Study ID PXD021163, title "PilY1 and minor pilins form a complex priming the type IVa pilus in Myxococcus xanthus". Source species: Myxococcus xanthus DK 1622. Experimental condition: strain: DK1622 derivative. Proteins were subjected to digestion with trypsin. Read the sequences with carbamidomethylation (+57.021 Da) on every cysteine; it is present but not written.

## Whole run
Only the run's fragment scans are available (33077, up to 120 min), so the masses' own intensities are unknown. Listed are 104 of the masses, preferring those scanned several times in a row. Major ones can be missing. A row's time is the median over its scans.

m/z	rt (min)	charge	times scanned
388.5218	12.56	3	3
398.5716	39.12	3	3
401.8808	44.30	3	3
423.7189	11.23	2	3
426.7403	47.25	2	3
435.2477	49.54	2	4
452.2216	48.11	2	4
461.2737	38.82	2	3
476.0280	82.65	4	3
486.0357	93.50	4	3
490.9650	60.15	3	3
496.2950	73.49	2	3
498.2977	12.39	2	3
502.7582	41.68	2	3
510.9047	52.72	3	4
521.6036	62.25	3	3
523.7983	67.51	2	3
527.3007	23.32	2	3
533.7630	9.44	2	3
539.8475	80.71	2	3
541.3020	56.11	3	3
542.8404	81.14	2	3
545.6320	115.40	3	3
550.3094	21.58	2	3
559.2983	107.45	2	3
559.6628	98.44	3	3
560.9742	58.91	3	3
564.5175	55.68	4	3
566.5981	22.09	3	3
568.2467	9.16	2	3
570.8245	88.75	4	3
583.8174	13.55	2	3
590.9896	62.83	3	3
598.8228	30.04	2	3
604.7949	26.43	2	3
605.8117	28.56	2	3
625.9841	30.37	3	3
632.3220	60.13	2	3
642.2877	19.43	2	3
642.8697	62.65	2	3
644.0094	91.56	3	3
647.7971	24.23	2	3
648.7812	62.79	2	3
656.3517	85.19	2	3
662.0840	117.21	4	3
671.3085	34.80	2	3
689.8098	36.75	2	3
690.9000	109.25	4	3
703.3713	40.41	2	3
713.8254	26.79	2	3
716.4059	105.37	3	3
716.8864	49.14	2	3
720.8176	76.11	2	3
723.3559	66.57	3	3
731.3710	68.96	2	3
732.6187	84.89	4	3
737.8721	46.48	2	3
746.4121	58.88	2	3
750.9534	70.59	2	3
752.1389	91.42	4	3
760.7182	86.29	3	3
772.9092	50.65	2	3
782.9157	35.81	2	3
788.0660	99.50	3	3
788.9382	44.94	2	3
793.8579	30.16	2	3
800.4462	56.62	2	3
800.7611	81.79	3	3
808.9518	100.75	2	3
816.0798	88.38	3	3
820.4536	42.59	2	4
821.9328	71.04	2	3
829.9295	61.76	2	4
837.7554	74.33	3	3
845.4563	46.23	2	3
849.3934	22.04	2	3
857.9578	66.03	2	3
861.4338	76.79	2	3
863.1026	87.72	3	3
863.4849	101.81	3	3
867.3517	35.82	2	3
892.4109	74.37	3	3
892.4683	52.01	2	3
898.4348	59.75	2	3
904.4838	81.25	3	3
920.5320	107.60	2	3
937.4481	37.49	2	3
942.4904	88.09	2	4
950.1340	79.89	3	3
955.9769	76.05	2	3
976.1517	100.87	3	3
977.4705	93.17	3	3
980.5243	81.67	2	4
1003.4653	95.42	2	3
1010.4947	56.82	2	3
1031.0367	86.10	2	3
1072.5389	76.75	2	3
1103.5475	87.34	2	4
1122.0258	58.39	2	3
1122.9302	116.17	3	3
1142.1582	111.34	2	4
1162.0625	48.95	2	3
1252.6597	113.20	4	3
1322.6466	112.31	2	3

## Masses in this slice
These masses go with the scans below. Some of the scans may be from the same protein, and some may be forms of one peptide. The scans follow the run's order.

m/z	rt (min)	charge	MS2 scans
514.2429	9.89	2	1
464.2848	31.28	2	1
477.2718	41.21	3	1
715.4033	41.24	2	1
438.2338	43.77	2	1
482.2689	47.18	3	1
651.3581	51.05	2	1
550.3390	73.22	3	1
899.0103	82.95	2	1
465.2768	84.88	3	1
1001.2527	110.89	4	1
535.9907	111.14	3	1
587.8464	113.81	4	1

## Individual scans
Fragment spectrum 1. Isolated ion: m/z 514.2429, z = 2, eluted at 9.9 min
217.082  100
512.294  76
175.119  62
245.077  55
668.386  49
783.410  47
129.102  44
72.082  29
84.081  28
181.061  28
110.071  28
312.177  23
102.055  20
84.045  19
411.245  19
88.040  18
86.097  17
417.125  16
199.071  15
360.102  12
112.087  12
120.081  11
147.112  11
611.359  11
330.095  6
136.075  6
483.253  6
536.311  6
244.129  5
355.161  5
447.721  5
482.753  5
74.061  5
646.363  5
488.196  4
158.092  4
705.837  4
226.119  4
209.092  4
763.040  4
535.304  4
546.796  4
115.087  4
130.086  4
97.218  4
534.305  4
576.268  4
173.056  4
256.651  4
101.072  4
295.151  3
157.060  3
First choice: DEDGVTVHR
Certainty: 99%
Alternatives: nothing close
Source protein: Glycosyltransferase subfamily 4-like N-terminal domain-containing protein (MXAN_1033, Q1DDH9)
Interpreted peaks: [(175.119, "y1"), (312.177, "y2"), (411.245, "y3"), (512.294, "y4"), (256.651, "y4++"), (611.359, "y5"), (668.386, "y6"), (783.410, "y7"), (245.077, "b2"), (360.102, "b3"), (417.125, "b4"), (158.092, "y1-NH3"), (295.151, "y2-NH3"), (447.721, "y8-H2O++"), (88.040, "a1"), (217.082, "a2"), (173.056, "DG internal"), (72.082, "immonium V"), (74.061, "immonium T"), (84.045, "immonium E-H2O"), (102.055, "immonium E"), (110.071, "immonium H"), (112.087, "immonium R-NH3")]

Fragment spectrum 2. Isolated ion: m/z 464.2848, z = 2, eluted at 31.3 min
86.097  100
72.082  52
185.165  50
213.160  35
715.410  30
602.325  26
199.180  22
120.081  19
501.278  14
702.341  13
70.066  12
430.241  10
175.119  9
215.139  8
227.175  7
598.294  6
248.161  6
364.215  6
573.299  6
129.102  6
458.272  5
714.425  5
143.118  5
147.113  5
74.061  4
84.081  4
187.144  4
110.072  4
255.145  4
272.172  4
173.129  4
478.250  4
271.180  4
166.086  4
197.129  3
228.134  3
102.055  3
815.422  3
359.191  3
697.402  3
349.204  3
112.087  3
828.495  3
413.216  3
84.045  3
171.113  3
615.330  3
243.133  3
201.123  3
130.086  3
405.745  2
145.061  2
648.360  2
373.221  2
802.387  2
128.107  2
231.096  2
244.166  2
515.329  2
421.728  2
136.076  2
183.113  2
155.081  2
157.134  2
First choice: VLLTAGPTR
Certainty: 98%
Alternatives: nothing close
Source protein: Coenzyme A biosynthesis bifunctional protein CoaBC (coaBC, Q1D455)
Interpreted peaks: [(175.119, "y1"), (373.221, "y3"), (430.241, "y4"), (501.278, "y5"), (602.325, "y6"), (715.410, "y7"), (828.495, "y8"), (213.160, "b2"), (413.216, "y4-NH3"), (697.402, "y7-H2O"), (349.204, "y7-H2O++"), (405.745, "y8-H2O++"), (185.165, "a2"), (155.081, "GP internal"), (187.144, "LT-CO internal"), (197.129, "LT-H2O internal"), (199.180, "LL-CO internal"), (215.139, "LT internal"), (227.175, "LL internal"), (70.066, "immonium P"), (72.082, "immonium V"), (74.061, "immonium T"), (86.097, "immonium L/I"), (112.087, "immonium R-NH3")]

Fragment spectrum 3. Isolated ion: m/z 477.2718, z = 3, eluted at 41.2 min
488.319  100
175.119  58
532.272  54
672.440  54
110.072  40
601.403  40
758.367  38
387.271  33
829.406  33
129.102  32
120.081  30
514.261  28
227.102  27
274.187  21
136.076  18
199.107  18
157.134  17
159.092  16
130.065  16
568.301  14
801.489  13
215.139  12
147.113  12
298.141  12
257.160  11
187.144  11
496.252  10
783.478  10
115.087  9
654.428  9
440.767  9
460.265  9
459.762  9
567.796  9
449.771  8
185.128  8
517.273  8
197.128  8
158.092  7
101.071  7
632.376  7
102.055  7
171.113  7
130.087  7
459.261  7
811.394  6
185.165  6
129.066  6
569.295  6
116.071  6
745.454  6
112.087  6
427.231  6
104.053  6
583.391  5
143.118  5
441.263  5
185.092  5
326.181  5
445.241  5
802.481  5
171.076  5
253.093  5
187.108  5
First choice: KGASTSPEALTLVR
Certainty: 99%
Alternatives: nothing close
Source protein: Coenzyme A biosynthesis bifunctional protein CoaBC (coaBC, Q1D455)
Interpreted peaks: [(175.119, "y1"), (274.187, "y2"), (387.271, "y3"), (488.319, "y4"), (601.403, "y5"), (672.440, "y6"), (801.489, "y7"), (449.771, "y8++"), (257.160, "b3"), (445.241, "b5"), (532.272, "b6"), (758.367, "b8"), (829.406, "b9"), (158.092, "y1-NH3"), (583.391, "y5-H2O"), (654.428, "y6-H2O"), (783.478, "y7-H2O"), (440.767, "y8-H2O++"), (120.081, "b3-H2O++"), (326.181, "b4-H2O"), (427.231, "b5-H2O"), (514.261, "b6-H2O"), (811.394, "b9-H2O"), (101.071, "GA-CO internal"), (129.066, "GA internal"), (157.134, "AL-CO internal"), (185.092, "SP internal"), (185.128, "AL internal"), (187.144, "LT-CO internal"), (197.128, "LT-H2O internal"), (199.107, "PE-CO internal"), (215.139, "LT internal"), (227.102, "PE internal"), (298.141, "PEA internal"), (102.055, "immonium E"), (112.087, "immonium R-NH3")]

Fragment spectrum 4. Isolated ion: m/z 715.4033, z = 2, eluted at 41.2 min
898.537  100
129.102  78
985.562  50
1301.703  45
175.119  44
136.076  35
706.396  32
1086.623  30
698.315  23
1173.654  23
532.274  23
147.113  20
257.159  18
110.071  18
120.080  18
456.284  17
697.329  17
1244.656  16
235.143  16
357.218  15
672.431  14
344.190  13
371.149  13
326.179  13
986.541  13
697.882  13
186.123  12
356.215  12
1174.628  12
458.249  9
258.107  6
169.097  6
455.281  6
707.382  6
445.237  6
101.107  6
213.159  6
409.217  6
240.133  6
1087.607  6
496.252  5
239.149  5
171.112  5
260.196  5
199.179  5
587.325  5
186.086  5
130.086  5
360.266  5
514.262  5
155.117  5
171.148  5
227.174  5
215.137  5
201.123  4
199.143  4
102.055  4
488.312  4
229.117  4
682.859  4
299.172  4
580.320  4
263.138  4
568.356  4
The same neutral mass as scan 3, in a different charge state and at about the same time. The peaks in common include scan 3's b3, b5, b6, y1, y4 and y6.
First choice: KGASTSPEALTLVR
Certainty: 99%
Alternatives: nothing close
Source protein: Coenzyme A biosynthesis bifunctional protein CoaBC (coaBC, Q1D455)
Interpreted peaks: [(175.119, "y1"), (488.312, "y4"), (672.431, "y6"), (898.537, "y8"), (985.562, "y9"), (1086.623, "y10"), (1173.654, "y11"), (587.325, "y11++"), (1301.703, "y13"), (186.123, "b2"), (257.159, "b3"), (344.190, "b4"), (445.237, "b5"), (532.274, "b6"), (169.097, "b2-NH3"), (239.149, "b3-H2O"), (240.133, "b3-NH3"), (326.179, "b4-H2O"), (514.262, "b6-H2O"), (101.107, "a1"), (706.396, "parent-H2O++"), (213.159, "LV internal"), (215.137, "LT internal"), (102.055, "immonium E")]

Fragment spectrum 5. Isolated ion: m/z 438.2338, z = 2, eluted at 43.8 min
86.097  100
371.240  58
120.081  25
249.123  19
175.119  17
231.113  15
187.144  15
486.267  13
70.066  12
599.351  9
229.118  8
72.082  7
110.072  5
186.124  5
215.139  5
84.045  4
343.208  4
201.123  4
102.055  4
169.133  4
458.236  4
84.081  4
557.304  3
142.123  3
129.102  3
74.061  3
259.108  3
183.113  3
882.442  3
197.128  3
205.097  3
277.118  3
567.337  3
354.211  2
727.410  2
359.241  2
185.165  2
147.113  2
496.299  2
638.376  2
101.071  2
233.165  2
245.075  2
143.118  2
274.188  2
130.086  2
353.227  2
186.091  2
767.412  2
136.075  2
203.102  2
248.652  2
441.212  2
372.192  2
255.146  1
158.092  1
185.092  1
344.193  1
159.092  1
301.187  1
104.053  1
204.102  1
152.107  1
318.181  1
First choice: EFLDPVR
Certainty: 99%
Alternatives: nothing close
Source protein: Coenzyme A biosynthesis bifunctional protein CoaBC (coaBC, Q1D455)
Interpreted peaks: [(175.119, "y1"), (274.188, "y2"), (371.240, "y3"), (486.267, "y4"), (599.351, "y5"), (277.118, "b2"), (158.092, "y1-NH3"), (353.227, "y3-H2O"), (354.211, "y3-NH3"), (259.108, "b2-H2O"), (372.192, "b3-H2O"), (102.055, "a1"), (249.123, "a2"), (169.133, "PV-CO internal"), (197.128, "PV internal"), (201.123, "LD-CO internal"), (229.118, "LD internal"), (70.066, "immonium P"), (72.082, "immonium V"), (84.045, "immonium E-H2O"), (86.097, "immonium L/I"), (120.081, "immonium F")]
Likely also present: LTTLDEAAHAIR/3 at m/z 437.57, with b2 215.139, y3 359.241, y4 496.299, y5 567.337, y6 638.376, y7 767.412, y8 882.442

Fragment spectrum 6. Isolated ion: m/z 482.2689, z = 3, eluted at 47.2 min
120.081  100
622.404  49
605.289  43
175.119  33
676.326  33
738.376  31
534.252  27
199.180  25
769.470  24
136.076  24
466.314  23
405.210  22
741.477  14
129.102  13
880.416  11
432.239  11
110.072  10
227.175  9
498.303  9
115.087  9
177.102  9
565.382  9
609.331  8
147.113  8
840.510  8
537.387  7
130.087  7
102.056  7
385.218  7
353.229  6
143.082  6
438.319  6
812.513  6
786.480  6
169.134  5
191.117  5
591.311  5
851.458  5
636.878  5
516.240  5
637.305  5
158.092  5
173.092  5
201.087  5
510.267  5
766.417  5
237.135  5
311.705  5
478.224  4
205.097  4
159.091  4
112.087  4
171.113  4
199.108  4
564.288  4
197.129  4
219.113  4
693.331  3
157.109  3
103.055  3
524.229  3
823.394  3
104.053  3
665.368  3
First choice: RPVLVGFAAETER
Certainty: 99%
Alternatives: nothing close
Source protein: Coenzyme A biosynthesis bifunctional protein CoaBC (coaBC, Q1D455)
Interpreted peaks: [(175.119, "y1"), (405.210, "y3"), (534.252, "y4"), (605.289, "y5"), (676.326, "y6"), (823.394, "y7"), (880.416, "y8"), (353.229, "b3"), (466.314, "b4"), (565.382, "b5"), (622.404, "b6"), (311.705, "b6++"), (769.470, "b7"), (840.510, "b8"), (157.109, "y1-H2O"), (158.092, "y1-NH3"), (516.240, "y4-H2O"), (237.135, "b2-NH3"), (438.319, "a4"), (537.387, "a5"), (741.477, "a7"), (812.513, "a8"), (115.087, "AA-CO internal"), (143.082, "AA internal"), (169.134, "PV-CO internal"), (173.092, "AE-CO internal"), (177.102, "GF-CO internal"), (191.117, "FA-CO internal"), (197.129, "PV internal"), (201.087, "AE internal"), (205.097, "GF internal"), (219.113, "FA internal"), (102.056, "immonium E"), (112.087, "immonium R-NH3"), (120.081, "immonium F")]

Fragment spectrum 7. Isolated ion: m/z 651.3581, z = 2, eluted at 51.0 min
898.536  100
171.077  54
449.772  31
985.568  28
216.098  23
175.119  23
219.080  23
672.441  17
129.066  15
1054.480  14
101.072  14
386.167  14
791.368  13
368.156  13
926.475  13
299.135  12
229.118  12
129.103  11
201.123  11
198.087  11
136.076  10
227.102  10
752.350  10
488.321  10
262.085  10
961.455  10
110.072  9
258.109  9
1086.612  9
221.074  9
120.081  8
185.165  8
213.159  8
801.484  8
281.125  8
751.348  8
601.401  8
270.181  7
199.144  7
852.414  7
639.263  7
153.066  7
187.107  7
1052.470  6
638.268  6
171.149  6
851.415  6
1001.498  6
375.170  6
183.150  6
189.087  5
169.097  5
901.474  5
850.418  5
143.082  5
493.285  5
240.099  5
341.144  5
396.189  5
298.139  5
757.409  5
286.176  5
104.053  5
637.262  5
Relative to scan 4, the neutral mass is about 128.09 Da lighter. The peaks in common include scan 4's y1, y4, y6, y8, y9 and y10. Moved by the same mass: scan 4's b3 to 129.066 (b2 here), b4 to 216.098 (b3 here).
First choice: GASTSPEALTLVR
Certainty: 99%
Alternatives: nothing close
Source protein: Coenzyme A biosynthesis bifunctional protein CoaBC (coaBC, Q1D455)
Interpreted peaks: [(175.119, "y1"), (488.321, "y4"), (601.401, "y5"), (672.441, "y6"), (801.484, "y7"), (898.536, "y8"), (449.772, "y8++"), (985.568, "y9"), (493.285, "y9++"), (1086.612, "y10"), (129.066, "b2"), (216.098, "b3"), (198.087, "b3-H2O"), (299.135, "b4-H2O"), (386.167, "b5-H2O"), (101.072, "a2"), (171.077, "ST-H2O internal"), (185.165, "LV-CO internal"), (189.087, "ST internal"), (213.159, "LV internal"), (227.102, "PE internal"), (286.176, "ALT internal"), (298.139, "PEA internal")]

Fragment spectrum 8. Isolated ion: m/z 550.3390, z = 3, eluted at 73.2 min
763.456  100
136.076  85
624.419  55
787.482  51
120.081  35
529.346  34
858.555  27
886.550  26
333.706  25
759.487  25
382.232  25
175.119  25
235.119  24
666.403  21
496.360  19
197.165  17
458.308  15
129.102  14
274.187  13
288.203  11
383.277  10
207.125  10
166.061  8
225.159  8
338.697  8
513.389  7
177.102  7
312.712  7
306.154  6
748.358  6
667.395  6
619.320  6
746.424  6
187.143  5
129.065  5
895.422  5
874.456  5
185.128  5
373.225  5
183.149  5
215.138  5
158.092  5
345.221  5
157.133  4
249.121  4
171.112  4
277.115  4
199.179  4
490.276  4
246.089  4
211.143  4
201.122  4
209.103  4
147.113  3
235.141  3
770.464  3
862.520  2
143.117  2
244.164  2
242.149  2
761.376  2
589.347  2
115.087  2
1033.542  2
First choice: RLLLQYVPHALGLR
Certainty: 99%
Alternatives: nothing close
Source protein: Glycosyltransferase subfamily 4-like N-terminal domain-containing protein (MXAN_1033, Q1DDH9)
Interpreted peaks: [(175.119, "y1"), (288.203, "y2"), (345.221, "y3"), (458.308, "y4"), (529.346, "y5"), (666.403, "y6"), (333.706, "y6++"), (763.456, "y7"), (382.232, "y7++"), (862.520, "y8"), (383.277, "b3"), (496.360, "b4"), (624.419, "b5"), (312.712, "b5++"), (787.482, "b6"), (886.550, "b7"), (158.092, "y1-NH3"), (746.424, "y7-NH3"), (759.487, "a6"), (858.555, "a7"), (143.117, "LG-CO internal"), (157.133, "AL-CO internal"), (171.112, "LG internal"), (185.128, "AL internal"), (207.125, "PH-CO internal"), (209.103, "HA internal"), (235.119, "PH internal"), (242.149, "LQ internal"), (306.154, "PHA internal"), (589.347, "PHALGL internal"), (136.076, "immonium Y")]

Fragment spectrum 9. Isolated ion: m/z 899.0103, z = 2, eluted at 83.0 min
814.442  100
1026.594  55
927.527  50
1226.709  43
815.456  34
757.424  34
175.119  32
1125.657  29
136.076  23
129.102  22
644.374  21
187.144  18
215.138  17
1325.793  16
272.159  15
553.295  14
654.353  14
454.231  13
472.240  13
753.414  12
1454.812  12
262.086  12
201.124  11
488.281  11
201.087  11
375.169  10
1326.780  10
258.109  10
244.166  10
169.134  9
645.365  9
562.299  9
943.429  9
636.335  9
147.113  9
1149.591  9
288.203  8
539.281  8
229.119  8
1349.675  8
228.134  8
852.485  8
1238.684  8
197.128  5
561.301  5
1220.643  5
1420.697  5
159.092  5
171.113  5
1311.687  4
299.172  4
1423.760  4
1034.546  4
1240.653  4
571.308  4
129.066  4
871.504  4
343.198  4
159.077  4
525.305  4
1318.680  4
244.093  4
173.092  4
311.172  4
First choice: TLGAEVTVVLGPVGTVER
Certainty: 99%
Alternatives: nothing close
Source protein: Coenzyme A biosynthesis bifunctional protein CoaBC (coaBC, Q1D455)
Interpreted peaks: [(175.119, "y1"), (561.301, "y5"), (757.424, "y7"), (814.442, "y8"), (927.527, "y9"), (1026.594, "y10"), (1125.657, "y11"), (1226.709, "y12"), (1325.793, "y13"), (1454.812, "y14"), (215.138, "b2"), (272.159, "b3"), (343.198, "b4"), (472.240, "b5"), (571.308, "b6"), (197.128, "b2-H2O"), (454.231, "b5-H2O"), (553.295, "b6-H2O"), (654.353, "b7-H2O"), (753.414, "b8-H2O"), (852.485, "b9-H2O"), (187.144, "a2"), (244.166, "a3"), (129.066, "GA internal"), (159.077, "GT internal"), (171.113, "LG internal"), (173.092, "AE-CO internal"), (201.087, "AE internal"), (201.124, "VT internal"), (229.119, "EV internal"), (258.109, "GAE internal"), (311.172, "GPVG internal")]

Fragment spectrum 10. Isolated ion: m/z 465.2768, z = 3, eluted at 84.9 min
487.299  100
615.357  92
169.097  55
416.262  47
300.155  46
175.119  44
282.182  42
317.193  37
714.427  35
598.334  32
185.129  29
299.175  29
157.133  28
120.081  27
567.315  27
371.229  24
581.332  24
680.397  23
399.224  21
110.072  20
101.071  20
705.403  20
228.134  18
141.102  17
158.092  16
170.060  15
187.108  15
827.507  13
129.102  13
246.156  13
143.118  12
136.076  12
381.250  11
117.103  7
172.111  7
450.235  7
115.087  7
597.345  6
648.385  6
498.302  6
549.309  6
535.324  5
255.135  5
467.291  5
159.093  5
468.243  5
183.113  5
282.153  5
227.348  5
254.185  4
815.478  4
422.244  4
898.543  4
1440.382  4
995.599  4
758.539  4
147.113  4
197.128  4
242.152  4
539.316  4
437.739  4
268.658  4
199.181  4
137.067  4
First choice: LADVPAIVQAVAAR
Certainty: 99%
Alternatives: nothing close
Source protein: Coenzyme A biosynthesis bifunctional protein CoaBC (coaBC, Q1D455)
Interpreted peaks: [(175.119, "y1"), (246.156, "y2"), (317.193, "y3"), (416.262, "y4"), (487.299, "y5"), (615.357, "y6"), (714.427, "y7"), (827.507, "y8"), (898.543, "y9"), (995.599, "y10"), (498.302, "y10++"), (185.129, "b2"), (300.155, "b3"), (399.224, "b4"), (567.315, "b6"), (680.397, "b7"), (158.092, "y1-NH3"), (598.334, "y6-NH3"), (549.309, "b6-H2O"), (157.133, "a2"), (371.229, "a4"), (539.316, "a6"), (141.102, "PA-CO internal"), (169.097, "PA internal"), (197.128, "VP internal"), (228.134, "VQ internal"), (242.152, "AVA internal"), (282.182, "PAI internal"), (381.250, "VPAI internal"), (101.071, "immonium Q")]

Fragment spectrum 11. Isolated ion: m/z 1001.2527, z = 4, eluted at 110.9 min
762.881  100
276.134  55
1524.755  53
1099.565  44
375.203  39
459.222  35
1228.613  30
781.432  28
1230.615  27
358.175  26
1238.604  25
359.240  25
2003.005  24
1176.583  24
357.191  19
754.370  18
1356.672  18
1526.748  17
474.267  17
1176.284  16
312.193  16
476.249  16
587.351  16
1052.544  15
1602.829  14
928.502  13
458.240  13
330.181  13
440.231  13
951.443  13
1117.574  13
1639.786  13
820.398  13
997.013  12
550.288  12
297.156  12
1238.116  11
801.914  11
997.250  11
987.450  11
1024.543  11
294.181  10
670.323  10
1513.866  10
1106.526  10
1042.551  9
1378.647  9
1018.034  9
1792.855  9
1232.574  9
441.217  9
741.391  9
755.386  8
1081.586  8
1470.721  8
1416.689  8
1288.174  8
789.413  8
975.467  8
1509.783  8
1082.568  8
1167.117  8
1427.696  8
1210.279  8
First choice: QFVTPLTFQALSGHPVLTDYFDPAQEGNFGHLDLAR
Certainty: 99%
Alternatives: nothing close
Source protein: Coenzyme A biosynthesis bifunctional protein CoaBC (coaBC, Q1D455)
Interpreted peaks: [(359.240, "y3"), (474.267, "y4"), (587.351, "y5"), (294.181, "y5++"), (781.432, "y7"), (928.502, "y8"), (1042.551, "y9"), (1099.565, "y10"), (550.288, "y10++"), (1228.613, "y11"), (1356.672, "y12"), (1427.696, "y13"), (1524.755, "y14"), (762.881, "y14++"), (1639.786, "y15"), (820.398, "y15++"), (975.467, "y17++"), (1238.116, "y22++"), (1378.647, "y25++"), (1470.721, "y27++"), (276.134, "b2"), (375.203, "b3"), (476.249, "b4"), (1024.543, "y9-H2O"), (670.323, "y12-NH3++"), (754.370, "y14-NH3++"), (357.191, "b3-H2O"), (358.175, "b3-NH3"), (458.240, "b4-H2O"), (459.222, "b4-NH3"), (1509.783, "b14-H2O"), (755.386, "b14-H2O++"), (1018.034, "b19-H2O++"), (1230.615, "b22-H2O++"), (297.156, "PAQ internal"), (312.193, "TPL internal")]

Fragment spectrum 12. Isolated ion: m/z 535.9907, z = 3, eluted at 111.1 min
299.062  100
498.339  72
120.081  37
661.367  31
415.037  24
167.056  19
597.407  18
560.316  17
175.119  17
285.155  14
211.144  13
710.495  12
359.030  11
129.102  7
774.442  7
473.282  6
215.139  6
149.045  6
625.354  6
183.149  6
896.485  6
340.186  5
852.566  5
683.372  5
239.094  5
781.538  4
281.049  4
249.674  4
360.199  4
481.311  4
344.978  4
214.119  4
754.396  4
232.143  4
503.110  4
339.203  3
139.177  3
First choice: LTAEPLEAALVPLLR
Certainty: 99%
Alternatives: nothing close
Source protein: Glycosyltransferase subfamily 4-like N-terminal domain-containing protein (MXAN_1033, Q1DDH9)
Interpreted peaks: [(175.119, "y1"), (498.339, "y4"), (249.674, "y4++"), (597.407, "y5"), (710.495, "y6"), (781.538, "y7"), (852.566, "y8"), (215.139, "b2"), (625.354, "b6"), (754.396, "b7"), (896.485, "b9"), (481.311, "y4-NH3"), (340.186, "EPL internal")]

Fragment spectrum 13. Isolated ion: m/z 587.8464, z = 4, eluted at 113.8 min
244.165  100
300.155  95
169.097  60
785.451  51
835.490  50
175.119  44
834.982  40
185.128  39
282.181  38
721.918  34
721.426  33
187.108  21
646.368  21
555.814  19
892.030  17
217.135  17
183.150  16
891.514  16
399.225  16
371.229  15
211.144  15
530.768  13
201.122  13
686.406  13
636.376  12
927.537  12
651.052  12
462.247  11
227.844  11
Against scan 10, this peptide measures about 954.55 Da heavier. Recurring here: that scan's b2, b3, b4 and y1.
First choice: LADVPAIVQAVAARFGAGPLAGKR
Certainty: 90%
Alternatives: nothing close
Source protein: Coenzyme A biosynthesis bifunctional protein CoaBC (coaBC, Q1D455)
Interpreted peaks: [(175.119, "y1"), (636.376, "y13++"), (721.426, "y15++"), (785.451, "y16++"), (834.982, "y17++"), (891.514, "y18++"), (185.128, "b2"), (300.155, "b3"), (399.225, "b4"), (371.229, "a4"), (169.097, "PA internal"), (183.150, "PL-CO internal"), (211.144, "PL internal"), (282.181, "PAI internal"), (835.490, "y17++ isotope")]

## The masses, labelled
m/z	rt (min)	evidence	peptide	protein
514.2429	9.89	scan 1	DEDGVTVHR	Glycosyltransferase subfamily 4-like N-terminal domain-containing protein (Q1DDH9)
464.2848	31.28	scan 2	VLLTAGPTR	coaBC
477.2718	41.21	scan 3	KGASTSPEALTLVR	coaBC
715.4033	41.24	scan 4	KGASTSPEALTLVR	coaBC
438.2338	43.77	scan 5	EFLDPVR	coaBC
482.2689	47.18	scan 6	RPVLVGFAAETER	coaBC
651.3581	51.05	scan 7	GASTSPEALTLVR	coaBC
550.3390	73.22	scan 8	RLLLQYVPHALGLR	Glycosyltransferase subfamily 4-like N-terminal domain-containing protein (Q1DDH9)
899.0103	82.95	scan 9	TLGAEVTVVLGPVGTVER	coaBC
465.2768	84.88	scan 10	LADVPAIVQAVAAR	coaBC
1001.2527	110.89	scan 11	QFVTPLTFQALSGHPVLTDYFDPAQEGNFGHLDLAR	coaBC
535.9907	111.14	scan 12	LTAEPLEAALVPLLR	Glycosyltransferase subfamily 4-like N-terminal domain-containing protein (Q1DDH9)
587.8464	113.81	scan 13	LADVPAIVQAVAARFGAGPLAGKR	coaBC

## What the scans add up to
- Scans 1, 8 and 12: 3 peptides of Glycosyltransferase subfamily 4-like N-terminal domain-containing protein (MXAN_1033, Q1DDH9). These scans cover residues 54-62, 87-100 and 217-231 of its 382 residues.
- Scans 2, 3, 4, 5, 6, 7, 9, 10, 11 and 13: 9 peptides of Coenzyme A biosynthesis bifunctional protein CoaBC (coaBC, Q1D455). These scans cover residues 48-83, 170-209, 229-246, 295-308 and 326-338 of its 406 residues.